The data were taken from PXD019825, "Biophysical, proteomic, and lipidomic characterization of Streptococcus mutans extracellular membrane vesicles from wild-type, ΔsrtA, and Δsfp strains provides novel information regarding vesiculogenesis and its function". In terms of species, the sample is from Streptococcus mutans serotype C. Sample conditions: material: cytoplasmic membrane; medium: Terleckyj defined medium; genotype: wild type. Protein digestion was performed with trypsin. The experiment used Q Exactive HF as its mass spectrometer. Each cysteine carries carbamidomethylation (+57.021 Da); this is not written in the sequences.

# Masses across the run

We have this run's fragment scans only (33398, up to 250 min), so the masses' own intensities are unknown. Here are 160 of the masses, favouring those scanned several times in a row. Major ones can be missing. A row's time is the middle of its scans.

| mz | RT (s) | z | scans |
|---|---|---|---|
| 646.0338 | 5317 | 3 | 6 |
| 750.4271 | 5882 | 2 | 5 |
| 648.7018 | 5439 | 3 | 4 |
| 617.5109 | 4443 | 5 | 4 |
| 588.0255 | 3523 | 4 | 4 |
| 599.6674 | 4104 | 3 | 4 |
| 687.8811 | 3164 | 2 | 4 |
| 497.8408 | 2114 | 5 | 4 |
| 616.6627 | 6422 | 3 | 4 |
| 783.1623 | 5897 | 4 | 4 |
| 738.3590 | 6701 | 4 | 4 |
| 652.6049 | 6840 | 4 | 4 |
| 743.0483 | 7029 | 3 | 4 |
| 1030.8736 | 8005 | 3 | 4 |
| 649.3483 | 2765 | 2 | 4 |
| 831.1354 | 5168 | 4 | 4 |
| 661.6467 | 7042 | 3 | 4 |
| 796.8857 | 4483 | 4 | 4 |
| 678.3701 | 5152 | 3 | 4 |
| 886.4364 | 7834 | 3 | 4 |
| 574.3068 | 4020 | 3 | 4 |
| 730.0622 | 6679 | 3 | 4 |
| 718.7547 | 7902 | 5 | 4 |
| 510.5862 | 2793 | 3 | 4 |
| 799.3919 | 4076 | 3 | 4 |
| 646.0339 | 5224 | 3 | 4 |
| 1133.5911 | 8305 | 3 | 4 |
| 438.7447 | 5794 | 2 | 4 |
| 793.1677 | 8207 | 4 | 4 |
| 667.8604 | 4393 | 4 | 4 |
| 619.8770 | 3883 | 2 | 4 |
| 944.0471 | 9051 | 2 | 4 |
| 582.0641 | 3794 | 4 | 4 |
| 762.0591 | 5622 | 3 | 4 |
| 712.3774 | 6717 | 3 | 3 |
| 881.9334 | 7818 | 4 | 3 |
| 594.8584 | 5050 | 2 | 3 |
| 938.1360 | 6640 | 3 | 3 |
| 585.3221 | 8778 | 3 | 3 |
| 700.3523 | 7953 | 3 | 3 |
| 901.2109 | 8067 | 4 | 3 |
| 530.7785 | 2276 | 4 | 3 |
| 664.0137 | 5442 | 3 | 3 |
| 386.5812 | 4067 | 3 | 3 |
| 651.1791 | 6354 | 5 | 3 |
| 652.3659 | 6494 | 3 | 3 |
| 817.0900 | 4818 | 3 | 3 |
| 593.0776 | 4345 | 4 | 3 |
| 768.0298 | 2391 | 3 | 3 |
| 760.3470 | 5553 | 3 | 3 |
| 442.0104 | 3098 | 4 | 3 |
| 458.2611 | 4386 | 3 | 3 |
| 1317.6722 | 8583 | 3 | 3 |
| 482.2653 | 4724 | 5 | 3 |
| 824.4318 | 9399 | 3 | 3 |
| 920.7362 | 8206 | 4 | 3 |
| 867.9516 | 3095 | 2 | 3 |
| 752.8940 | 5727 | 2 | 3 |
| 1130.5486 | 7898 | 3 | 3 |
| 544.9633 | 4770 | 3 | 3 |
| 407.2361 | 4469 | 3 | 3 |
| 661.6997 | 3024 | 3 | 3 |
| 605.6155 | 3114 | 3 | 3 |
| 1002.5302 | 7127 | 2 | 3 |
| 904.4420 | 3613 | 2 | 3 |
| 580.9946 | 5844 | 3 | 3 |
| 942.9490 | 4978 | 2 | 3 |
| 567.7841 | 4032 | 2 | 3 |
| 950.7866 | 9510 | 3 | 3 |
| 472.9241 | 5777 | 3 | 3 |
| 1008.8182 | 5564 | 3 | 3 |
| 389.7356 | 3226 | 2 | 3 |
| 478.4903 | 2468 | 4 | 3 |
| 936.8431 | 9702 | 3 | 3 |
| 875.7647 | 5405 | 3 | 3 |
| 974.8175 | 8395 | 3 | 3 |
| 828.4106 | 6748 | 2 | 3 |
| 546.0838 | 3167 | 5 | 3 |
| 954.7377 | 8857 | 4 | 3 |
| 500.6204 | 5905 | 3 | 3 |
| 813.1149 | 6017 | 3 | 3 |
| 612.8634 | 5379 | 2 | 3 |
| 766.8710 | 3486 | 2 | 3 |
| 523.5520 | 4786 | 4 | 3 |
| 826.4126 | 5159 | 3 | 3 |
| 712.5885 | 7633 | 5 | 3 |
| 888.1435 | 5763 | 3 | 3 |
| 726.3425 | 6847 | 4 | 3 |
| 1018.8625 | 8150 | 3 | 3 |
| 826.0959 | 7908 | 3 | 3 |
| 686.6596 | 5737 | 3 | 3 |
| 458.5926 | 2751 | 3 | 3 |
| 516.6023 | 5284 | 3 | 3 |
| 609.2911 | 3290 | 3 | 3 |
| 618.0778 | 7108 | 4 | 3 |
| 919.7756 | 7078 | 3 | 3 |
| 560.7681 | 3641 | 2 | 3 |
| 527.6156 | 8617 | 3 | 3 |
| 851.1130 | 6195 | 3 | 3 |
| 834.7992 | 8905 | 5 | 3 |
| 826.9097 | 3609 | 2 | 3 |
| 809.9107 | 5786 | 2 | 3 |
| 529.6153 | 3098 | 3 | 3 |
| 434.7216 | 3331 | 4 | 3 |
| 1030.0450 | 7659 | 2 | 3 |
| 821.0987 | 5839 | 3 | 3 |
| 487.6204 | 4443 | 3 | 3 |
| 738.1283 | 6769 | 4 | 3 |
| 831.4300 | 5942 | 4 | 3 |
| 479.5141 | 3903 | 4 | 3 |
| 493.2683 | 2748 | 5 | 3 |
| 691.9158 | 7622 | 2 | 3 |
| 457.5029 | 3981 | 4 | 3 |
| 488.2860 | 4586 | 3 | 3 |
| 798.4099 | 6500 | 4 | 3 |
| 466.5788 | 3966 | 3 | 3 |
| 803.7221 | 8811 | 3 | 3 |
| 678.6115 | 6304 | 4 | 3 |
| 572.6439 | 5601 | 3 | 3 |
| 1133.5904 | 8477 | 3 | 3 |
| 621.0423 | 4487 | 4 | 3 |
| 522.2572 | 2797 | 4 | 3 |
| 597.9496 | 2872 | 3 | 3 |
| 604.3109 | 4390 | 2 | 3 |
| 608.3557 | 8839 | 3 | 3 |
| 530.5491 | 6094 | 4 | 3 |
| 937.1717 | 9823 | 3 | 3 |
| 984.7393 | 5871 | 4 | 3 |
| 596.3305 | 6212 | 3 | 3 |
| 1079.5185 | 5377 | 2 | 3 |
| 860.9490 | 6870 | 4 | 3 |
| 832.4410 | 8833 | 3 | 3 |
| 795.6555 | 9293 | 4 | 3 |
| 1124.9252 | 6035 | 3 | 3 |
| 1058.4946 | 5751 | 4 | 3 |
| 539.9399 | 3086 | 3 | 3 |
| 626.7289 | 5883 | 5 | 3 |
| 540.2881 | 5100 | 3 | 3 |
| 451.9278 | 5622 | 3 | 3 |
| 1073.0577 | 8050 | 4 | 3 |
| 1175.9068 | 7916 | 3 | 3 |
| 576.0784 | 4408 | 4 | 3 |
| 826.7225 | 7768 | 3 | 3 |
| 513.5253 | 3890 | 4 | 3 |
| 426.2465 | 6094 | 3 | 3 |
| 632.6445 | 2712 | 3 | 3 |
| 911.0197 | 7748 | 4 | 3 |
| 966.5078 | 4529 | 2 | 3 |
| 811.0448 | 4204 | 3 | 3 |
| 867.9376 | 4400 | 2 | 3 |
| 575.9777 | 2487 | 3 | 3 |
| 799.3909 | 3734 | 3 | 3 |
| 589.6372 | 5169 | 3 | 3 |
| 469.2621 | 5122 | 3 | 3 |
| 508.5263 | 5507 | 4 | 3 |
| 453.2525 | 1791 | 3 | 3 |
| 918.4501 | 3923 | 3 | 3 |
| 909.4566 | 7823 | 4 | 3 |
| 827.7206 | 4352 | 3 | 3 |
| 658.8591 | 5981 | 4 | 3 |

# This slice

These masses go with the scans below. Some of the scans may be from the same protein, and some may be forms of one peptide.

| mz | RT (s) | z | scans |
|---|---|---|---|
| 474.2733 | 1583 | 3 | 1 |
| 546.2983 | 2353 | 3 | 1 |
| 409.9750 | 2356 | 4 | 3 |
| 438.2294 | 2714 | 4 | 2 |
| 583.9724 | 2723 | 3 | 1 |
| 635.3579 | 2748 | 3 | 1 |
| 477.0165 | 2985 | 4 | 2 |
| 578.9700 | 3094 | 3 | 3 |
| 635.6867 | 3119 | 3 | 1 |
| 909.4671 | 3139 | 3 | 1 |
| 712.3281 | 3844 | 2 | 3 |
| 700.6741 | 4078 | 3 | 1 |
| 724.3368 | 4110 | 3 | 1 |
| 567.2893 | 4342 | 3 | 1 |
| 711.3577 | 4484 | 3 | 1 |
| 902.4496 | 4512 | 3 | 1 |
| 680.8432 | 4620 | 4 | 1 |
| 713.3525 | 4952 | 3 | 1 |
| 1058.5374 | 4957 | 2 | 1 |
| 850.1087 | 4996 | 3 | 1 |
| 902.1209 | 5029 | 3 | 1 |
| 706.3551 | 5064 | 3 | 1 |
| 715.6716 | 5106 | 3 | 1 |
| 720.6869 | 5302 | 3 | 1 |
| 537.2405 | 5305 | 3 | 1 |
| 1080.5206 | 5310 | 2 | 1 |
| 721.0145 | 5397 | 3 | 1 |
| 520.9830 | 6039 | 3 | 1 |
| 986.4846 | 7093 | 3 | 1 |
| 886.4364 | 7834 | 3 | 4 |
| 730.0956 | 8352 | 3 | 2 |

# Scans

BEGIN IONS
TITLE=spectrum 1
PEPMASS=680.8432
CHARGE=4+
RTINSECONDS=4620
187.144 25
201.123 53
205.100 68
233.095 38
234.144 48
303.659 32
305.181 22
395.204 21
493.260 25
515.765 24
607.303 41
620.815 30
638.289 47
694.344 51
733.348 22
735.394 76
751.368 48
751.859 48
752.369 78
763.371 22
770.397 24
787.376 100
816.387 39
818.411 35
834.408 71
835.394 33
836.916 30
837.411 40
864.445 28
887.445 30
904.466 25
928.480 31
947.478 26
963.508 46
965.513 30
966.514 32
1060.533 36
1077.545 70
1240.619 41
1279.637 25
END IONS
Peaks accounted for: int(TV) (201.12) | y2 (234.14) | y3 (305.18) | y5 (493.26) | b10-H2O++ (515.77) | y6 (607.30) | y11++ (620.82) | y12++ (694.34) | b7 (733.35) | y7 (735.39) | y13++ (751.86) | y21+++ (763.37) | b8-CH4SO (770.40) | y14++ (787.38) | b8-H2O (816.39) | b8 (834.41) | y15++ (836.92) | y15++ M+1 (837.41) | y16++ (887.45) | b9 (947.48) | y9 (963.51) | y10-NH3 (1060.53) | y10 (1077.55) | y11 (1240.62)
Proposed sequence: IATM(ox)KGDTITVADFYNEVKNSTASK - almost certain, 99%
From: Foldase protein PrsA (prsA, Q8CVC6)

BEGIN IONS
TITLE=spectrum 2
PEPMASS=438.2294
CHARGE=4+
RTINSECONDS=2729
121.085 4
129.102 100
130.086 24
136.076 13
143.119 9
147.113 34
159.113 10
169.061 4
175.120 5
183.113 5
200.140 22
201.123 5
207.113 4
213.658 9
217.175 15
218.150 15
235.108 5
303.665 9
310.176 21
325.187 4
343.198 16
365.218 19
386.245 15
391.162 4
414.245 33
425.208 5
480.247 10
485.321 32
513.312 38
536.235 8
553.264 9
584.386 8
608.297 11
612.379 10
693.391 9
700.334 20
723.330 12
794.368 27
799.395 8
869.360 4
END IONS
Peaks accounted for: y1-H2O (129.10) | y1-NH3 (130.09) | y1 (147.11) | y3++ (183.11) | b2 (200.14) | y2-NH3 (201.12) | y2 (218.15) | b10+++ (343.20) | y3 (365.22) | int(GADF) (391.16) | y4 (480.25) | y11-NH3++ (553.26) | y7 (723.33) | y8 (794.37)
Proposed sequence: AKSVLEEAKADGADFAK - almost certain, 99%
From: Foldase protein PrsA (prsA, Q8CVC6)

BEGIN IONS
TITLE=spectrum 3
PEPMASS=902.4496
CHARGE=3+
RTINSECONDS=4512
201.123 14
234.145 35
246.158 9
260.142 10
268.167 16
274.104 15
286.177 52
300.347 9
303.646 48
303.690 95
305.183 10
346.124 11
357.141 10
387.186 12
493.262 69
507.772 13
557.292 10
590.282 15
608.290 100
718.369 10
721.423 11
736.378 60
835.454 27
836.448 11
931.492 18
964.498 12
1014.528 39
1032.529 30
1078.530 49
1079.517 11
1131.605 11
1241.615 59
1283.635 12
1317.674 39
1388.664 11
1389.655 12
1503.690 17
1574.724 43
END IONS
Against scan 1, this peptide measures about 15.02 Da lighter. Shared peaks include that scan's y2, y3 and y5.
Peaks accounted for: int(TV) (201.12) | y2 (234.15) | int(MK) (260.14) | b3-H2O (268.17) | int(GDT) (274.10) | b3 (286.18) | y3 (305.18) | int(GDTI) (387.19) | y5 (493.26) | b10-H2O++ (507.77) | b11-H2O++ (557.29) | y6-H2O (590.28) | y6 (608.29) | y7-H2O (718.37) | y7 (736.38) | y8 (835.45) | b9 (931.49) | y9 (964.50) | b10-H2O (1014.53) | b10 (1032.53) | y10 (1078.53) | b11 (1131.61) | y11 (1241.62) | b13 (1317.67) | y12 (1388.66) | y12 M+1 (1389.66) | y13 (1503.69) | y14 (1574.72)
Proposed sequence: IATMKGDTITVADFYNEVKN(deam)STASK - highly likely, 95%
From: Foldase protein PrsA (prsA, Q8CVC6)

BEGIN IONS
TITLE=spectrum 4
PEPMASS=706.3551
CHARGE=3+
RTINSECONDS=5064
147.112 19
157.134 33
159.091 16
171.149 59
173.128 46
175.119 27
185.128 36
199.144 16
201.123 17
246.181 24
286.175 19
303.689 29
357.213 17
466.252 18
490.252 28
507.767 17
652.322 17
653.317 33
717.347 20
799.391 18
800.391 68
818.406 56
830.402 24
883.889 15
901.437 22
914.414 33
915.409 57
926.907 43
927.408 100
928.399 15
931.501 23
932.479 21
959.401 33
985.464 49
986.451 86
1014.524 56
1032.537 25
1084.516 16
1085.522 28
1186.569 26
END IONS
Relative to scan 3, this peptide measures about 588.28 Da lighter. The peaks in common include that scan's b3, b9 and b10. Shifted by that mass: scan 3's y10 to 490.25 (y4 here), y11 to 653.32 (y5 here), y12 to 800.39 (y6 here), y13 to 915.41 (y7 here), y14 to 986.45 (y8 here).
Peaks accounted for: y1 (147.11) | a2 (157.13) | int(TV-CO) (173.13) | b2 (185.13) | int(TV) (201.12) | y2 (246.18) | b3 (286.18) | y3-H2O (357.21) | b9++ (466.25) | y4 (490.25) | b10-H2O++ (507.77) | y5 (653.32) | b7 (717.35) | y6 (800.39) | b8 (818.41) | y7 (915.41) | b9 (931.50) | y8 (986.45) | b10-H2O (1014.52) | b10 (1032.54) | y9 (1085.52) | y10 (1186.57)
Proposed sequence: IATMKGDTITVADFYN(deam)EVK - almost certain, 98%
From: Foldase protein PrsA (prsA, Q8CVC6)

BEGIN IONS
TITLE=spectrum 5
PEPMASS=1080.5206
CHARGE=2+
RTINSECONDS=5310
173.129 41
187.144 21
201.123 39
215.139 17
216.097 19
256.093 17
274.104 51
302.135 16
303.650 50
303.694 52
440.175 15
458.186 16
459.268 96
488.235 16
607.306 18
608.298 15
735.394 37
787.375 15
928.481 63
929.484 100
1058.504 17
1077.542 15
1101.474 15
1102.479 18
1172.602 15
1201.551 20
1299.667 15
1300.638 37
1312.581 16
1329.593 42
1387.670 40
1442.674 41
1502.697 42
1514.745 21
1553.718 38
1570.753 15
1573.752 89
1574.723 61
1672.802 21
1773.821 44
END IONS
Compared with scan 1, the neutral mass is about 560.32 Da lighter. Recurring here: that scan's y6, y7, y10 and y14++.
Peaks accounted for: b3-H2O (256.09) | b3 (274.10) | b5 (488.24) | y6 (607.31) | y7 (735.39) | y14++ (787.38) | y10 (1077.54) | y12 (1387.67) | y13 (1502.70) | b14 (1553.72) | y14 (1573.75) | y15 (1672.80) | y16 (1773.82)
Proposed sequence: GDTITVADFYNEVKNSTASK - highly likely, 90%
From: Foldase protein PrsA (prsA, Q8CVC6)

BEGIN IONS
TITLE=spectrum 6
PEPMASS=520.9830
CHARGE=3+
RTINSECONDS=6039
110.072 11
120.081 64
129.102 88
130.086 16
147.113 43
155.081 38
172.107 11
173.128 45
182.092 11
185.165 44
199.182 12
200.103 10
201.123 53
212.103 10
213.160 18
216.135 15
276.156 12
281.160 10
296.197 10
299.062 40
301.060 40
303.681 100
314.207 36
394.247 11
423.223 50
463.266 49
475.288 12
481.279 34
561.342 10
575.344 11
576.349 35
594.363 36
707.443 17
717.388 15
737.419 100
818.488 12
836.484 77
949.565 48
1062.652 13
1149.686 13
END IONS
Peaks accounted for: Imm-F (120.08) | y1-H2O (129.10) | y1-NH3 (130.09) | y1 (147.11) | a2 (172.11) | int(LS-CO) (173.13) | b2-H2O (182.09) | int(VL-CO) (185.17) | b2 (200.10) | int(LS) (201.12) | int(VL) (213.16) | int(SK) (216.14) | y2 (276.16) | b3-H2O (281.16) | int(LSL-H2O) (296.20) | int(LSL) (314.21) | b4-H2O (394.25) | y3 (423.22) | y8++ (475.29) | b5-H2O (481.28) | y10++ (575.34) | b6-H2O (594.36) | b7-H2O (707.44) | y6 (737.42) | y7 (836.48) | y8 (949.57) | y9 (1062.65) | y10 (1149.69)
Proposed sequence: QAVLSLLVSKVFEK - almost certain, 99%
From: Foldase protein PrsA (prsA, Q8CVC6)

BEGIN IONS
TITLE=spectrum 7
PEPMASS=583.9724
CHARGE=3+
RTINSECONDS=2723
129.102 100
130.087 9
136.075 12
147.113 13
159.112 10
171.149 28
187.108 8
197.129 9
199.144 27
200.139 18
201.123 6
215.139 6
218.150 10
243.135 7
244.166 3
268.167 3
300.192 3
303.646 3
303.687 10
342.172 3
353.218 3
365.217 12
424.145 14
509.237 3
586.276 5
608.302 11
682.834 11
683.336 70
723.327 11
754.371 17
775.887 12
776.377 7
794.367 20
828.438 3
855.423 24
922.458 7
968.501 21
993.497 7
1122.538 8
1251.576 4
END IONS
The same neutral mass as scan 2, at another charge and at about the same time. Recurring here: that scan's b2, y1, y2, y3, y7 and y8.
Peaks accounted for: y1-H2O (129.10) | y1-NH3 (130.09) | y1 (147.11) | b2 (200.14) | y2-NH3 (201.12) | y2 (218.15) | int(SVL) (300.19) | y3 (365.22) | y6 (608.30) | y13++ (682.83) | y7 (723.33) | y15++ (775.89) | y8 (794.37) | b8 (828.44) | y9 (922.46) | y10 (993.50) | y11 (1122.54) | y12 (1251.58)
Proposed sequence: AKSVLEEAKADGADFAK - almost certain, 99%
From: Foldase protein PrsA (prsA, Q8CVC6)

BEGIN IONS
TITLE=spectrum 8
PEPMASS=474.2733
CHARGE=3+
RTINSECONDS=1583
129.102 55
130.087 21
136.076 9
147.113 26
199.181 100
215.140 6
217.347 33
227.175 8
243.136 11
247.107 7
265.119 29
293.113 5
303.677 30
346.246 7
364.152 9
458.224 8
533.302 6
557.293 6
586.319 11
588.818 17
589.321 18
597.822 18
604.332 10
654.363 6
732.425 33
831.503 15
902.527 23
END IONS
Peaks accounted for: y1-H2O (129.10) | y1-NH3 (130.09) | Imm-Y (136.08) | y1 (147.11) | a2 (199.18) | int(IE-CO) (215.14) | b2 (227.18) | int(IE) (243.14) | int(EY-CO) (265.12) | int(EY) (293.11) | y3 (346.25) | int(EYA) (364.15) | int(KEEA) (458.22) | y9++ (533.30) | y5-H2O (586.32) | y10-H2O++ (588.82) | y10-H2O++ M+1 (589.32) | y10++ (597.82) | y5 (604.33) | y11++ (654.36) | y6 (732.43) | y7 (831.50) | y8 (902.53)
Proposed sequence: LIEYAVKEEAKK - almost certain, 99%
From: Foldase protein PrsA (prsA, Q8CVC6)

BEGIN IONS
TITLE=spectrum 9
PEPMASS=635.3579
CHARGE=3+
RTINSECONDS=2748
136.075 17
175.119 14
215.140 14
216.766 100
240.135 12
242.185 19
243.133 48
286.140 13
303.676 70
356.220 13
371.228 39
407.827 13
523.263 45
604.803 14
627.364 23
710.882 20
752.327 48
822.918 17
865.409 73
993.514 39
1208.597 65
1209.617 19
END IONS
Peaks accounted for: y1 (175.12) | int(EI-CO) (215.14) | b2 (242.19) | int(EI) (243.13) | int(EII) (356.22) | b3 (371.23) | y4 (523.26) | y10++ (604.80) | y12++ (710.88) | y6 (752.33) | y7 (865.41) | y8 (993.51) | y10 (1208.60)
Proposed sequence: LKEIIVSQKLNDSNFR - almost certain, 99%
From: Foldase protein PrsA (prsA, Q8CVC6)

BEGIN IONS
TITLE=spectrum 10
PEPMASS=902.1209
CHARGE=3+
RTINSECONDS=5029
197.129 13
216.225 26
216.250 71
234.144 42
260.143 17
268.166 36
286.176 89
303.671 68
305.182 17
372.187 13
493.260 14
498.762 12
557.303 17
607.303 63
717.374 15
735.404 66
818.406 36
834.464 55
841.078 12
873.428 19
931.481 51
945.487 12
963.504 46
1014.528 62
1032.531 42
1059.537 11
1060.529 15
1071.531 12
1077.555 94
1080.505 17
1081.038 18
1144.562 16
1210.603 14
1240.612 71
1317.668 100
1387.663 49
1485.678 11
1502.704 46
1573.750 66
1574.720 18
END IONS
Compared with scan 3, the neutral mass is about 0.99 Da lighter. The peaks in common include scan 3's b3, b9, b10, b13, y2, y3 and y5. Shifted by that mass: scan 3's y6 to 607.30, y7 to 735.40, y8 to 834.46, y9 to 963.50, y10 to 1077.56.
Peaks accounted for: y2 (234.14) | int(MK) (260.14) | b3-H2O (268.17) | b3 (286.18) | y3 (305.18) | y5 (493.26) | b11-H2O++ (557.30) | y6 (607.30) | b7 (717.37) | y7 (735.40) | b8 (818.41) | y8 (834.46) | b9 (931.48) | y9-H2O (945.49) | y9 (963.50) | b10-H2O (1014.53) | b10 (1032.53) | y10-H2O (1059.54) | y10-NH3 (1060.53) | y20-H2O++ (1071.53) | y10 (1077.56) | y20++ (1080.51) | y21++ (1144.56) | y11 (1240.61) | b13 (1317.67) | y12 (1387.66) | y13-NH3 (1485.68) | y13 (1502.70) | y14 (1573.75)
Proposed sequence: IATMKGDTITVADFYNEVKNSTASK - almost certain, 99%
From: Foldase protein PrsA (prsA, Q8CVC6)

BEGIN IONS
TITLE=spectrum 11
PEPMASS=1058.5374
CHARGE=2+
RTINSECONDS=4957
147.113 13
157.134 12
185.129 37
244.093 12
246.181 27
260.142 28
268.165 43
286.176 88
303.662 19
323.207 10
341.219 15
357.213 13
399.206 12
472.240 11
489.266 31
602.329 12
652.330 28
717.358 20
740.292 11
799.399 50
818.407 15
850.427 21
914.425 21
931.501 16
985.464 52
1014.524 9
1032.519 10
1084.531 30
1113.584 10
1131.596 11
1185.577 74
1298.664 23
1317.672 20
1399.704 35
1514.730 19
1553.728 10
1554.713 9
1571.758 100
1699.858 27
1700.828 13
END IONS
Against scan 4, the neutral mass is about 0.98 Da lighter. The peaks in common include that scan's b2, b3, b7, b8, b9, y1 and y2. Shifted by that mass: that scan's y4 to 489.27, y5 to 652.33, y6 to 799.40, y7 to 914.43, y8 to 985.46.
Peaks accounted for: y1 (147.11) | a2 (157.13) | b2 (185.13) | int(NE) (244.09) | y2 (246.18) | int(MK) (260.14) | b3-H2O (268.17) | b3 (286.18) | y3-H2O (357.21) | b4-H2O (399.21) | y4-NH3 (472.24) | y4 (489.27) | b6 (602.33) | y5 (652.33) | b7 (717.36) | y6 (799.40) | b8 (818.41) | y15++ (850.43) | y7 (914.43) | b9 (931.50) | y8 (985.46) | b10-H2O (1014.52) | y9 (1084.53) | b11-H2O (1113.58) | b11 (1131.60) | y10 (1185.58) | y11 (1298.66) | b13 (1317.67) | y12 (1399.70) | y13 (1514.73) | y14 (1571.76) | y15 (1699.86)
Proposed sequence: IATMKGDTITVADFYNEVK - almost certain, 99%
From: Foldase protein PrsA (prsA, Q8CVC6)

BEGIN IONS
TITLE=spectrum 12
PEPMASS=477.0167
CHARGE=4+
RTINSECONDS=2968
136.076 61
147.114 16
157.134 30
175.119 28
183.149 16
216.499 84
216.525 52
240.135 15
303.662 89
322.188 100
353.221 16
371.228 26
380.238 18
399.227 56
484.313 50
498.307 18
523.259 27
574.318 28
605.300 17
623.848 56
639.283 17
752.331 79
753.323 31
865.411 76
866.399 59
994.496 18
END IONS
Compared with scan 9, this peptide measures about 0.99 Da heavier. Recurring here: that scan's b3 and y1. Moved by the same mass, divided by the ion's charge: that scan's y6 to 753.32, y7 to 866.40, y8 to 994.50, y10++ to 605.30.
Peaks accounted for: y1 (175.12) | y2 (322.19) | b3-H2O (353.22) | b3 (371.23) | b4 (484.31) | y10++ (605.30) | y5 (639.28) | y6 (753.32) | y7 (866.40) | y8 (994.50)
Proposed sequence: LKEIIVSQKLNDSN(deam)FR - about even, 50%; LKEIIVSQKLN(deam)DSNFR - less likely, 25%; LKEIIVSQ(deam)KLNDSNFR - less likely, 10%
From: Foldase protein PrsA (prsA, Q8CVC6)

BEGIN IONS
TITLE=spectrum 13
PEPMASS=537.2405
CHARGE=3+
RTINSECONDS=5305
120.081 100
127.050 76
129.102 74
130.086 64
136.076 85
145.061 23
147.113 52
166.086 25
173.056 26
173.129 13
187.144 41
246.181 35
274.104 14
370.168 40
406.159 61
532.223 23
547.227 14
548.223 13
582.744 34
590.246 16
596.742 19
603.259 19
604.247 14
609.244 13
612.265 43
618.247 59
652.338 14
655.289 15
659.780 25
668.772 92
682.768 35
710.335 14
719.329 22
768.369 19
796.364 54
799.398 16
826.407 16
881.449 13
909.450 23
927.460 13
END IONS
Against scan 11, this peptide measures about 506.36 Da lighter. The peaks in common include scan 11's y1, y2 and y6.
Peaks accounted for: Imm-F (120.08) | y1-H2O (129.10) | y1-NH3 (130.09) | Imm-Y (136.08) | a2 (145.06) | y1 (147.11) | b2 (173.06) | y2 (246.18) | b3 (274.10) | y10-H2O++ (603.26) | y10++ (612.27) | y12++ (719.33) | y6 (799.40)
Proposed sequence: GDTITVADFYNEVK and a calcium ion in place of two protons (+37.947 Da), position not fixed by the fragments - highly likely, 90%
From: Foldase protein PrsA (prsA, Q8CVC6)

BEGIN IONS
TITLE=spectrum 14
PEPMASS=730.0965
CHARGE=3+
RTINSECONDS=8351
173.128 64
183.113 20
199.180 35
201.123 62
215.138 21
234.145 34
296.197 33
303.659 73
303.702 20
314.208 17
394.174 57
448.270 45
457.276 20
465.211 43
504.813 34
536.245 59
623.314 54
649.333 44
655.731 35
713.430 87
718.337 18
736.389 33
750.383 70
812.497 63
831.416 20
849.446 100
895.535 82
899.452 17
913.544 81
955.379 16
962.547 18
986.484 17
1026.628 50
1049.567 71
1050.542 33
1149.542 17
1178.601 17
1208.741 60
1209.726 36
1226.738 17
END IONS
Peaks accounted for: int(VT-CO) (173.13) | int(VT-H2O) (183.11) | int(VT) (201.12) | int(TI) (215.14) | y2 (234.15) | int(LVT-H2O) (296.20) | int(LVT) (314.21) | y3 (394.17) | b9-H2O++ (448.27) | b9++ (457.28) | y4 (465.21) | b10-H2O++ (504.81) | y5 (536.25) | y6 (649.33) | b7 (713.43) | y7 (750.38) | b8 (812.50) | y8 (849.45) | b9-H2O (895.54) | b9 (913.54) | b10 (1026.63) | y10 (1049.57) | b12-H2O (1208.74) | b12-NH3 (1209.73) | b12 (1226.74)
Proposed sequence: RTIATGLVTLLSIVTLAACSK - almost certain, 99%
From: Foldase protein PrsA (prsA, Q8CVC6)

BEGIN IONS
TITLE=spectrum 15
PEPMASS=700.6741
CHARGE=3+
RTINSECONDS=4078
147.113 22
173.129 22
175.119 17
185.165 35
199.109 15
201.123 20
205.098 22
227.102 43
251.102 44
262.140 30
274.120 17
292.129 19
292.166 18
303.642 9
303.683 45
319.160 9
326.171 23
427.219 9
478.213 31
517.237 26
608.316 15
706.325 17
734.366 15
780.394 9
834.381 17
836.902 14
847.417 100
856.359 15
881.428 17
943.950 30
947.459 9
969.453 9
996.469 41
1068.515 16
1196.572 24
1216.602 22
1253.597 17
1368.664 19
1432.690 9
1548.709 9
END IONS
Peaks accounted for: y1 (147.11) | a2 (251.10) | y2 (262.14) | int(PEV) (326.17) | int(PEVT) (427.22) | y4 (478.21) | y13++ (734.37) | y15++ (847.42) | y7 (856.36) | y8 (969.45) | y9 (1068.52) | y10 (1196.57) | y12 (1368.66)
Proposed sequence: DYKPEVTAQVIQLDSEDK, carrying a sodium ion in place of a proton (+21.982 Da) at an undetermined site - highly likely, 90%
From: Foldase protein PrsA (prsA, Q8CVC6)

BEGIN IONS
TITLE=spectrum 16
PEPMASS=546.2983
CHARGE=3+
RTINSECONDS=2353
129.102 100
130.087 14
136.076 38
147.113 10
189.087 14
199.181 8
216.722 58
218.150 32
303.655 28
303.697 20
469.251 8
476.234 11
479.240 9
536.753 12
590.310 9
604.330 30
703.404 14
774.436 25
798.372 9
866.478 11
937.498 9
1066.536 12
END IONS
Peaks accounted for: y1-H2O (129.10) | y1-NH3 (130.09) | Imm-Y (136.08) | y1 (147.11) | a2 (189.09) | y2 (218.15) | y8++ (469.25) | y4 (476.23) | y10++ (590.31) | y5 (604.33) | y6 (703.40) | y7 (774.44) | y8 (937.50) | y9 (1066.54)
Proposed sequence: SEKLIEYAVKEEAK - almost certain, 99%
From: Foldase protein PrsA (prsA, Q8CVC6)

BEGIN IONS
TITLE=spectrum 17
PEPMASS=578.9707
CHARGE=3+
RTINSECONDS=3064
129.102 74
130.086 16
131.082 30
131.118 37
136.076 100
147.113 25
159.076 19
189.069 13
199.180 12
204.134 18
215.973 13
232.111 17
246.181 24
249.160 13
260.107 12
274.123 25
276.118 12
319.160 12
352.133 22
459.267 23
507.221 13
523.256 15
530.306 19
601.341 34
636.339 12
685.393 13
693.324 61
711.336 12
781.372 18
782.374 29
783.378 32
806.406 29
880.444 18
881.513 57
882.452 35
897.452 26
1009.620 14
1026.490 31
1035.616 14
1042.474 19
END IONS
Peaks accounted for: y1-H2O (129.10) | y1-NH3 (130.09) | a2 (131.08) | Imm-Y (136.08) | y1 (147.11) | b2 (159.08) | y2 (246.18) | int(PVYY) (523.26) | int(PVYYI) (636.34) | y5 (685.39) | y7 (881.51)
Proposed sequence: ASDSTTYKPVYYIVK - highly likely, 90%
From: Foldase protein PrsA (prsA, Q8CVC6)
Likely co-fragmented peptide: MGYISVNDMK (2+, m/z 579.27): b2 (189.07) | b3 (352.13) | y4 (507.22) | y6 (693.32) | y7 (806.41) | y9 (1026.49)

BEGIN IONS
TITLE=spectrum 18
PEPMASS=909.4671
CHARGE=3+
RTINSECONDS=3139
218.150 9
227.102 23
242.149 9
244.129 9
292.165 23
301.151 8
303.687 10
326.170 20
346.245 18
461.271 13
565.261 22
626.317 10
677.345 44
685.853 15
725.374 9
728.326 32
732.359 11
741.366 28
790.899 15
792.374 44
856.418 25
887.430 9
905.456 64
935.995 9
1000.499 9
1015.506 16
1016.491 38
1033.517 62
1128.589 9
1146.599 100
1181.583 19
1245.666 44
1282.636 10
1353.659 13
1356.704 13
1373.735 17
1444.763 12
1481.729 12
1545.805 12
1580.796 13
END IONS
Peaks accounted for: y2 (218.15) | int(PE) (227.10) | int(IQ) (242.15) | int(KD) (244.13) | int(YK) (292.17) | int(TAQ) (301.15) | int(PEV) (326.17) | y3 (346.25) | y4 (461.27) | b5 (565.26) | int(PEVTAQ) (626.32) | y6 (677.35) | b6 (728.33) | b13-H2O++ (732.36) | b13++ (741.37) | b14++ (790.90) | y7 (792.37) | b7 (856.42) | y8 (905.46) | y17++ (936.00) | y9-H2O (1015.51) | y9-NH3 (1016.49) | y9 (1033.52) | y10-H2O (1128.59) | y10 (1146.60) | b10 (1181.58) | y11 (1245.67) | b11 (1282.64) | b12 (1353.66) | y12-NH3 (1356.70) | y12 (1373.74) | y13 (1444.76) | b13 (1481.73) | y14 (1545.81) | b14 (1580.80)
Proposed sequence: SAYKDYKPEVTAQVIQLDSEDKAK - almost certain, 99%
From: Foldase protein PrsA (prsA, Q8CVC6)

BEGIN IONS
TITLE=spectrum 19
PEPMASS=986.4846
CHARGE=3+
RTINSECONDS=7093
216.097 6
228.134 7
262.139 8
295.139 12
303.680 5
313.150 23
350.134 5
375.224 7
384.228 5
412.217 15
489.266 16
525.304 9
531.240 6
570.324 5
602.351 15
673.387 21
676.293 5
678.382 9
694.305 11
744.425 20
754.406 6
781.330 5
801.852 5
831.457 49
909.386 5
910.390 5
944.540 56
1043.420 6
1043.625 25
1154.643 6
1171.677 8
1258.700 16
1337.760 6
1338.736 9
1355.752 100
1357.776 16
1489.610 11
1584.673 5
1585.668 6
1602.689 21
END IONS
Peaks accounted for: int(TN) (216.10) | int(NL) (228.13) | y2 (262.14) | int(PSQ-H2O) (295.14) | int(PSQ) (313.15) | int(SFD) (350.13) | y3 (375.22) | int(NLPS) (412.22) | y4 (489.27) | int(PSQVL) (525.30) | b5 (531.24) | y5 (602.35) | y6 (673.39) | b6-H2O (676.29) | y13++ (678.38) | b6 (694.31) | y7 (744.43) | b7 (781.33) | b15++ (801.85) | y8 (831.46) | b8-H2O (910.39) | y9 (944.54) | b9 (1043.42) | y11-NH3 (1154.64) | y11 (1171.68) | y12 (1258.70) | y13-NH3 (1338.74) | y13 (1355.75) | b14 (1489.61) | b15-H2O (1584.67) | b15-NH3 (1585.67) | b15 (1602.69)
Proposed sequence: GDKTEYSFDSGSTNLPSQVLSAALNLDK - almost certain, 99%
From: Foldase protein PrsA (prsA, Q8CVC6)

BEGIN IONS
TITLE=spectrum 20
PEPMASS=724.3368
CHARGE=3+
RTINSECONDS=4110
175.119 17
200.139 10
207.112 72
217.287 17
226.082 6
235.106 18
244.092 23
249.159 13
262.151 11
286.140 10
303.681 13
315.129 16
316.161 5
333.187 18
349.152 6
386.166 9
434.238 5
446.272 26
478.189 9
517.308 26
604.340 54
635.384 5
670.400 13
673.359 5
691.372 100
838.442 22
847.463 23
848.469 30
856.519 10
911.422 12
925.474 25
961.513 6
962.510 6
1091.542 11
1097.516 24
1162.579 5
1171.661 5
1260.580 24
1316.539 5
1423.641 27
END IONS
Peaks accounted for: y1 (175.12) | int(AK) (200.14) | a2 (207.11) | int(NE-H2O) (226.08) | b2 (235.11) | int(NE) (244.09) | y2 (262.15) | int(NEA) (315.13) | y3-NH3 (316.16) | y3 (333.19) | b3 (349.15) | int(NEAA) (386.17) | int(AAKY) (434.24) | y4 (446.27) | b4 (478.19) | y5 (517.31) | y6 (604.34) | y7-H2O (673.36) | y7 (691.37) | y8 (838.44) | b8 (911.42) | y9 (925.47) | y11 (1097.52) | y12 (1260.58) | b12-NH3 (1316.54) | y13 (1423.64)
Proposed sequence: AYNEAAKYYGDSFSSALASR - almost certain, 99%
From: Foldase protein PrsA (prsA, Q8CVC6)

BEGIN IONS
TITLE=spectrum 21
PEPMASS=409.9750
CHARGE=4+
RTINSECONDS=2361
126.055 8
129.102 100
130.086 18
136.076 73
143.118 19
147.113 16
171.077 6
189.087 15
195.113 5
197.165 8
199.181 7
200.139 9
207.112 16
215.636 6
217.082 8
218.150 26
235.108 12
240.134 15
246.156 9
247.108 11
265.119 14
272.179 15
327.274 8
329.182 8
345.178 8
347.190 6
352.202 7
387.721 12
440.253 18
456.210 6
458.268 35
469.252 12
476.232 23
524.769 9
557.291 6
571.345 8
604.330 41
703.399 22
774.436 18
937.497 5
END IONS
The same neutral mass as scan 16, at another charge and at about the same time. Recurring here: scan 16's y1, y2, y4, y5, y6, y7, y8 and y8++.
Peaks accounted for: y1-H2O (129.10) | y1-NH3 (130.09) | Imm-Y (136.08) | y1 (147.11) | a2 (189.09) | y2-H2O (200.14) | int(YA-CO) (207.11) | b2 (217.08) | y2 (218.15) | int(YA) (235.11) | y3-H2O (329.18) | b3 (345.18) | y3 (347.19) | y6++ (352.20) | y7++ (387.72) | b4-H2O (440.25) | y8++ (469.25) | y4 (476.23) | y9-H2O++ (524.77) | b5 (571.35) | y5 (604.33) | y6 (703.40) | y7 (774.44) | y8 (937.50)
Proposed sequence: SEKLIEYAVKEEAK - almost certain, 99%
From: Foldase protein PrsA (prsA, Q8CVC6)

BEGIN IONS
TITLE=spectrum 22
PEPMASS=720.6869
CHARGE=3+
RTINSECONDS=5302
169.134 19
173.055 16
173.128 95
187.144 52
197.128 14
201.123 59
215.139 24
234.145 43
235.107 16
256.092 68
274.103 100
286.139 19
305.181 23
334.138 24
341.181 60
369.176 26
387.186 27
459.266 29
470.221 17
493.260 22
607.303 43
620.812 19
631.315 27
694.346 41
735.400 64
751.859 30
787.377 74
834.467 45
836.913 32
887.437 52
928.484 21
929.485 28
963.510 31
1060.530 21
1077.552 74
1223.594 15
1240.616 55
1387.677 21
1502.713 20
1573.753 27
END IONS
Same neutral mass as scan 5, at another charge and at about the same time. The peaks in common include scan 5's b3, y6, y7, y10, y12, y13, y14 and y14++.
Peaks accounted for: b2 (173.06) | int(TV-CO) (173.13) | int(TI-CO) (187.14) | int(TI-H2O) (197.13) | int(TV) (201.12) | int(TI) (215.14) | y2 (234.15) | b3-H2O (256.09) | b3 (274.10) | int(VAD) (286.14) | y3 (305.18) | int(ADF) (334.14) | b4-H2O (369.18) | b4 (387.19) | b5-H2O (470.22) | y5 (493.26) | y6 (607.30) | y11++ (620.81) | y12++ (694.35) | y7 (735.40) | y13++ (751.86) | y14++ (787.38) | y8 (834.47) | y15++ (836.91) | y16++ (887.44) | y9 (963.51) | y10-NH3 (1060.53) | y10 (1077.55) | y11-NH3 (1223.59) | y11 (1240.62) | y12 (1387.68) | y13 (1502.71) | y14 (1573.75)
Proposed sequence: GDTITVADFYNEVKNSTASK - almost certain, 99%
From: Foldase protein PrsA (prsA, Q8CVC6)

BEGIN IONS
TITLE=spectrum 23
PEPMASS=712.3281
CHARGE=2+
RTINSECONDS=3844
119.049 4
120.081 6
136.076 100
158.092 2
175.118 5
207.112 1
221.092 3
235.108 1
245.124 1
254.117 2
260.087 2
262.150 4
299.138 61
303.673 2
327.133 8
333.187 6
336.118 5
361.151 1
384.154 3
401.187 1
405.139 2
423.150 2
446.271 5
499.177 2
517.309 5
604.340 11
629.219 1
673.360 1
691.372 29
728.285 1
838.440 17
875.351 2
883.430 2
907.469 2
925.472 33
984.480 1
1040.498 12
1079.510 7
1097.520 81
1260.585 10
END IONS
Against scan 20, this peptide measures about 747.35 Da lighter. Recurring here: that scan's y4, y5, y6, y7, y8, y9, y11 and y12.
Peaks accounted for: Imm-F (120.08) | Imm-Y (136.08) | y1-NH3 (158.09) | y1 (175.12) | int(SF-CO) (207.11) | int(YG) (221.09) | int(SF) (235.11) | y2-NH3 (245.12) | int(GDS) (260.09) | y2 (262.15) | a2 (299.14) | b2 (327.13) | y3 (333.19) | int(YGD) (336.12) | b3 (384.15) | int(YGDS) (423.15) | y4 (446.27) | b4 (499.18) | y5 (517.31) | y6 (604.34) | y7-H2O (673.36) | y7 (691.37) | y8 (838.44) | y9-H2O (907.47) | y9 (925.47) | y10 (1040.50) | y11-H2O (1079.51) | y11 (1097.52) | y12 (1260.59)
Proposed sequence: YYGDSFSSALASR - almost certain, 99%
From: Foldase protein PrsA (prsA, Q8CVC6)

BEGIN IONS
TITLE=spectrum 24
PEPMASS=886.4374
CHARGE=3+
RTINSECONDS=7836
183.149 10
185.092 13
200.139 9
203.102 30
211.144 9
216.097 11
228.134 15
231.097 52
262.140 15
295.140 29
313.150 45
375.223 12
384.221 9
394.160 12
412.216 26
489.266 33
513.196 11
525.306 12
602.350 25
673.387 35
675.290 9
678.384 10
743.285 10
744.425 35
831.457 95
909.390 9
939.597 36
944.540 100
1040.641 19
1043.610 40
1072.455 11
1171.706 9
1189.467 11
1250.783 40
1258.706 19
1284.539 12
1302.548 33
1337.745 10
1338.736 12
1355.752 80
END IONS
Compared with scan 19, the neutral mass is about 300.14 Da lighter. The peaks in common include that scan's y5, y6, y7, y8, y9, y12, y13 and y13++. Moved by the same mass: scan 19's b5 to 231.10 (b2 here), b6 to 394.16 (b3 here), b9 to 743.29 (b6 here), b14 to 1189.47 (b11 here), b15 to 1302.55 (b12 here).
Peaks accounted for: int(LP-CO) (183.15) | int(PS) (185.09) | int(NL-CO) (200.14) | a2 (203.10) | int(LP) (211.14) | int(TN) (216.10) | int(NL) (228.13) | b2 (231.10) | y2 (262.14) | int(PSQ-H2O) (295.14) | int(PSQ) (313.15) | y3 (375.22) | b3 (394.16) | int(NLPS) (412.22) | y4 (489.27) | int(YSFD) (513.20) | int(PSQVL) (525.31) | y5 (602.35) | y6 (673.39) | y13++ (678.38) | b6 (743.29) | y7 (744.43) | y8 (831.46) | y9 (944.54) | y10 (1043.61) | b11 (1189.47) | y12 (1258.71) | b12-H2O (1284.54) | b12 (1302.55) | y13-H2O (1337.75) | y13-NH3 (1338.74) | y13 (1355.75)
Proposed sequence: TEYSFDSGSTNLPSQVLSAALNLDK - almost certain, 99%
From: Foldase protein PrsA (prsA, Q8CVC6)

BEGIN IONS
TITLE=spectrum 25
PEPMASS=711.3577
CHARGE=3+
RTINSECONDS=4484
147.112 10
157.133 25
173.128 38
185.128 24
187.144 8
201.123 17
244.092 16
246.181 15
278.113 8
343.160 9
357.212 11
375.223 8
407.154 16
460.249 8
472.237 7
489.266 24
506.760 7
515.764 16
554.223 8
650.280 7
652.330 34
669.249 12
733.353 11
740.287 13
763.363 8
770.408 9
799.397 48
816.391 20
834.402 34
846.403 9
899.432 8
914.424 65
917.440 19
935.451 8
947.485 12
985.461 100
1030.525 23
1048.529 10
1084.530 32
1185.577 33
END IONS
Compared with scan 11, this peptide measures about 15.99 Da heavier. The peaks in common include that scan's y2, y4, y5, y6, y7, y8, y9 and y10. Moved by the same mass: that scan's b7 to 733.35, b8 to 834.40, b9 to 947.49.
Peaks accounted for: y1 (147.11) | a2 (157.13) | int(TV-CO) (173.13) | b2 (185.13) | int(TV) (201.12) | int(NE) (244.09) | y2 (246.18) | int(YN) (278.11) | int(NEV) (343.16) | y3-H2O (357.21) | y3 (375.22) | int(YNE) (407.15) | y4-NH3 (472.24) | y4 (489.27) | b10-H2O++ (515.76) | int(FYNE) (554.22) | y5 (652.33) | b7 (733.35) | b8-CH4SO (770.41) | y6 (799.40) | b8-H2O (816.39) | b8 (834.40) | y7 (914.42) | b9 (947.49) | y8 (985.46) | b10-H2O (1030.53) | b10 (1048.53) | y9 (1084.53) | y10 (1185.58)
Proposed sequence: IATM(ox)KGDTITVADFYNEVK - almost certain, 99%
From: Foldase protein PrsA (prsA, Q8CVC6)

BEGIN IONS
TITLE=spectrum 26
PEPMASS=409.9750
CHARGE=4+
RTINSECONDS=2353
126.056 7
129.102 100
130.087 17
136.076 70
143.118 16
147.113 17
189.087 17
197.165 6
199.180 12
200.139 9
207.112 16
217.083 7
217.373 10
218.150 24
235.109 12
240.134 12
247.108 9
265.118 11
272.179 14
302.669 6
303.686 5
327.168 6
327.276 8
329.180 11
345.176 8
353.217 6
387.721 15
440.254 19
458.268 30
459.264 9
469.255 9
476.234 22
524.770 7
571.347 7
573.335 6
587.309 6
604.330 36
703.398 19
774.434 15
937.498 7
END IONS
Same precursor as scan 21 and at about the same time. Recurring here: that scan's y2, y4, y5, y6, y7, y7++, y8 and y8++.
Peaks accounted for: y1-H2O (129.10) | y1-NH3 (130.09) | Imm-Y (136.08) | y1 (147.11) | a2 (189.09) | y2-H2O (200.14) | int(YA-CO) (207.11) | b2 (217.08) | y2 (218.15) | int(YA) (235.11) | y5++ (302.67) | b3-H2O (327.17) | y3-H2O (329.18) | b3 (345.18) | y7++ (387.72) | b4-H2O (440.25) | y8++ (469.26) | y4 (476.23) | y9-H2O++ (524.77) | b5 (571.35) | y5-NH3 (587.31) | y5 (604.33) | y6 (703.40) | y7 (774.43) | y8 (937.50)
Proposed sequence: SEKLIEYAVKEEAK - almost certain, 99%
From: Foldase protein PrsA (prsA, Q8CVC6)

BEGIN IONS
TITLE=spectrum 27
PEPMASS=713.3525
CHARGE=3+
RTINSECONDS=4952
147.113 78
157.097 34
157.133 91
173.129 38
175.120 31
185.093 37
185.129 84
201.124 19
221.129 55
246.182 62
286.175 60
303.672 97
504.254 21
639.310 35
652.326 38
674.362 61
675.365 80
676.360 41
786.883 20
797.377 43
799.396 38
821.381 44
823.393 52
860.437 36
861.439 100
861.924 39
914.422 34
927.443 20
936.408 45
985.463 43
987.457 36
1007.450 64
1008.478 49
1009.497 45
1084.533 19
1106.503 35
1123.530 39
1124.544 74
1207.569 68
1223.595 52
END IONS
Relative to scan 11, the neutral mass is about 21.98 Da heavier. Recurring here: that scan's b2, b3, y1, y2, y5 and y6. Moved by the same mass: that scan's y7 to 936.41, y8 to 1007.45, y9 to 1106.50, y10 to 1207.57.
Peaks accounted for: y1 (147.11) | a2 (157.13) | b2 (185.13) | y2 (246.18) | b3 (286.18) | y5 (652.33) | y14++ (797.38) | y6 (799.40) | y7 (936.41) | b18-H2O++ (987.46) | y8 (1007.45) | y9 (1106.50) | y10 (1207.57)
Proposed sequence: IATMKGDTITVADFYNEVK + a sodium ion in place of a proton (+21.982 Da) (site open) - highly likely, 90%
From: Foldase protein PrsA (prsA, Q8CVC6)

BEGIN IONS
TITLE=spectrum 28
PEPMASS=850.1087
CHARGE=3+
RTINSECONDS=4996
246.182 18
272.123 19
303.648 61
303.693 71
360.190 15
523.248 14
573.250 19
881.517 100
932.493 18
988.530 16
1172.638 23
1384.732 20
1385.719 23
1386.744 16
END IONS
Peaks accounted for: y2 (246.18) | b3 (272.12) | int(PVY) (360.19) | b6 (573.25) | y7 (881.52) | y17++ (988.53)
Proposed sequence: DGVSDVIKASDSTTYKPVYYIVK - about even, 60%
From: Foldase protein PrsA (prsA, Q8CVC6), if the peptide is right

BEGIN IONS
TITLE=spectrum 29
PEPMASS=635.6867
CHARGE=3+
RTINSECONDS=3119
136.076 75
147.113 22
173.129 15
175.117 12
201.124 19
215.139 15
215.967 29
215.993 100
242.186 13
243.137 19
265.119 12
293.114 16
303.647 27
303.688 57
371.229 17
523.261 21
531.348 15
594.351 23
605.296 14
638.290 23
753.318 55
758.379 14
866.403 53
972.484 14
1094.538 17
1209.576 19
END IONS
Against scan 9, this peptide measures about 0.99 Da heavier. Recurring here: scan 9's b2, b3, y1 and y4. Shifted by that mass, divided by the ion's charge: scan 9's y6 to 753.32, y7 to 866.40, y10 to 1209.58, y10++ to 605.30.
Peaks accounted for: y1 (175.12) | b2 (242.19) | b3 (371.23) | y4 (523.26) | y10++ (605.30) | y5 (638.29) | y6 (753.32) | y7 (866.40) | y10 (1209.58)
Proposed sequence: LKEIIVSQKLN(deam)DSNFR - almost certain, 99%
From: Foldase protein PrsA (prsA, Q8CVC6)

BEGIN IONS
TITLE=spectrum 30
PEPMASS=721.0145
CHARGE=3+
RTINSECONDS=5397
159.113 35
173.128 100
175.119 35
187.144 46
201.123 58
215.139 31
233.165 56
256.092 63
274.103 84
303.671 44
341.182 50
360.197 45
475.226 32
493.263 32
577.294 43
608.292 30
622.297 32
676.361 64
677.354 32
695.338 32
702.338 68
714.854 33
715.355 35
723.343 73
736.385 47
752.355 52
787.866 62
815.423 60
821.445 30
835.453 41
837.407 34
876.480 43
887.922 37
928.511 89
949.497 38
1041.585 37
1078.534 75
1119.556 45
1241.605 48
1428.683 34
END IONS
Against scan 22, the neutral mass is about 0.98 Da heavier. The peaks in common include scan 22's b3 and y5. Shifted by that mass: that scan's y6 to 608.29, y7 to 736.39, y8 to 835.45, y10 to 1078.53, y11 to 1241.61.
Peaks accounted for: b3-H2O (256.09) | b3 (274.10) | y5 (493.26) | y6 (608.29) | y7 (736.39) | y13++ (752.36) | y14++ (787.87) | y8 (835.45) | y15++ (837.41) | y16++ (887.92) | y10 (1078.53) | y11 (1241.61)
Proposed sequence: GDTITVADFYNEVKN(deam)STASK - almost certain, 98%
From: Foldase protein PrsA (prsA, Q8CVC6)

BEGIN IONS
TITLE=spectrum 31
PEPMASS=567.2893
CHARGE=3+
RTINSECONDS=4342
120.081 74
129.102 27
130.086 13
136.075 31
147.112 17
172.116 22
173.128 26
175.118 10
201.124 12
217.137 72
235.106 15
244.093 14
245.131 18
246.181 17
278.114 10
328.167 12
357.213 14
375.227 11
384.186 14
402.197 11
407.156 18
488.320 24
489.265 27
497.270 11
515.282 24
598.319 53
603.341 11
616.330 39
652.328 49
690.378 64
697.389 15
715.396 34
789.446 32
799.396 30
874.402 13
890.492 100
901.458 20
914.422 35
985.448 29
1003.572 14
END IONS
Relative to scan 11, this peptide measures about 416.21 Da lighter. Shared peaks include scan 11's y1, y2, y4, y5, y6 and y7. Shifted by that mass: scan 11's b8 to 402.20 (b4 here), b9 to 515.28 (b5 here), b11 to 715.40 (b7 here), b13 to 901.46 (b9 here).
Peaks accounted for: Imm-F (120.08) | y1-H2O (129.10) | y1-NH3 (130.09) | Imm-Y (136.08) | y1 (147.11) | int(TV-CO) (173.13) | int(TV) (201.12) | int(NE) (244.09) | y2 (246.18) | int(YN) (278.11) | y3-H2O (357.21) | y3 (375.23) | b4-H2O (384.19) | b4 (402.20) | int(YNE) (407.16) | y4 (489.27) | b5-H2O (497.27) | b5 (515.28) | b6-H2O (598.32) | b6 (616.33) | y5 (652.33) | b7-H2O (697.39) | b7 (715.40) | y6 (799.40) | b9 (901.46) | y7 (914.42)
Proposed sequence: KGDTITVADFYNEVK - almost certain, 99%
From: Foldase protein PrsA (prsA, Q8CVC6)

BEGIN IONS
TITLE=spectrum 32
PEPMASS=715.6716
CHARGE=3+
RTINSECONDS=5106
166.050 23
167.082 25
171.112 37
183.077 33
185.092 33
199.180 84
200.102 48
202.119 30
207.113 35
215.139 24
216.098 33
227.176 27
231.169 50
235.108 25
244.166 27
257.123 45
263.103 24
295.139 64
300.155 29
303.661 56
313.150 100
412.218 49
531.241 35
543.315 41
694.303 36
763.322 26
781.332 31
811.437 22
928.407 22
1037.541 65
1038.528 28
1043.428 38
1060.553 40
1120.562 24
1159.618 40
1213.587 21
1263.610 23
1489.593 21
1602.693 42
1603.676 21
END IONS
Against scan 19, this peptide measures about 812.44 Da lighter. Shared peaks include scan 19's b5, b6, b7, b9, b14 and b15. Shifted by that mass: that scan's y13 to 543.32 (y5 here).
Peaks accounted for: y2 (231.17) | b5-H2O++ (257.12) | int(PSQ-H2O) (295.14) | int(PSQ) (313.15) | int(NLPS) (412.22) | b5 (531.24) | y5 (543.32) | b6 (694.30) | b7-H2O (763.32) | b7 (781.33) | b8 (928.41) | b9 (1043.43) | b14 (1489.59) | b15 (1602.69)
Proposed sequence: GDKTEYSFDSGSTNLPSQVL - highly likely, 90%
From: Foldase protein PrsA (prsA, Q8CVC6)

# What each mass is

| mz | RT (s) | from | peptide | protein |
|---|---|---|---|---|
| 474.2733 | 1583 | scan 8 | LIEYAVKEEAKK | prsA |
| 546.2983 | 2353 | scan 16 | SEKLIEYAVKEEAK | prsA |
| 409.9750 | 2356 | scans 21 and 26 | SEKLIEYAVKEEAK | prsA |
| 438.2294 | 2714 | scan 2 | AKSVLEEAKADGADFAK | prsA |
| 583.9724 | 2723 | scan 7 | AKSVLEEAKADGADFAK | prsA |
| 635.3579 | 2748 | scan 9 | LKEIIVSQKLNDSNFR | prsA |
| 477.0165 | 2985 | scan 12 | LKEIIVSQKLNDSN(deam)FR (site uncertain) | prsA |
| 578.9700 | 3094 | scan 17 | ASDSTTYKPVYYIVK | prsA |
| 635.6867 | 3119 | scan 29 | LKEIIVSQKLN(deam)DSNFR | prsA |
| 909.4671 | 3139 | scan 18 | SAYKDYKPEVTAQVIQLDSEDKAK | prsA |
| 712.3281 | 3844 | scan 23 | YYGDSFSSALASR | prsA |
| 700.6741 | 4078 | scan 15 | DYKPEVTAQVIQLDSEDK, carrying a sodium ion in place of a proton (+21.982 Da) at an undetermined site | prsA |
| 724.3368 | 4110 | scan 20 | AYNEAAKYYGDSFSSALASR | prsA |
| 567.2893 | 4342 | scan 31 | KGDTITVADFYNEVK | prsA |
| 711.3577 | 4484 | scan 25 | IATM(ox)KGDTITVADFYNEVK | prsA |
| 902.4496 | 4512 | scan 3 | IATMKGDTITVADFYNEVKN(deam)STASK | prsA |
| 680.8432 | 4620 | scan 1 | IATM(ox)KGDTITVADFYNEVKNSTASK | prsA |
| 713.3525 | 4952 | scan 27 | IATMKGDTITVADFYNEVK with a sodium ion in place of a proton (+21.982 Da); the site is not settled | prsA |
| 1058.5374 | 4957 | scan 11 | IATMKGDTITVADFYNEVK | prsA |
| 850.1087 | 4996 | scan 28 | DGVSDVIKASDSTTYKPVYYIVK (uncertain) | prsA, if the peptide is right |
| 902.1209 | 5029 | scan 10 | IATMKGDTITVADFYNEVKNSTASK | prsA |
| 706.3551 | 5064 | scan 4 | IATMKGDTITVADFYN(deam)EVK | prsA |
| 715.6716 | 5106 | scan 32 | GDKTEYSFDSGSTNLPSQVL | prsA |
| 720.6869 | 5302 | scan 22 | GDTITVADFYNEVKNSTASK | prsA |
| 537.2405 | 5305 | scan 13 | GDTITVADFYNEVK, carrying a calcium ion in place of two protons (+37.947 Da) at an undetermined site | prsA |
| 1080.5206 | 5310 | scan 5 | GDTITVADFYNEVKNSTASK | prsA |
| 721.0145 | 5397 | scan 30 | GDTITVADFYNEVKN(deam)STASK | prsA |
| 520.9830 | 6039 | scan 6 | QAVLSLLVSKVFEK | prsA |
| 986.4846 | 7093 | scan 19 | GDKTEYSFDSGSTNLPSQVLSAALNLDK | prsA |
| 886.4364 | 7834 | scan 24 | TEYSFDSGSTNLPSQVLSAALNLDK | prsA |
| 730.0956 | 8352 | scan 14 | RTIATGLVTLLSIVTLAACSK | prsA |

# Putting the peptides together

- Scans 1, 2, 3, 4, 5, 6, 7, 8, 9, 10, 11, 12, 13, 14, 15, 16, 17, 18, 19, 20, 21, 22, 23, 24, 25, 26, 27, 29, 30, 31 and 32: 19 peptides of Foldase protein PrsA (prsA, Q8CVC6). These scans cover residues 4-24, 31-69, 83-102, 115-129, 138-176, 184-211, 220-234 and 252-267 of its 333 residues. Scan 28 may belong here too.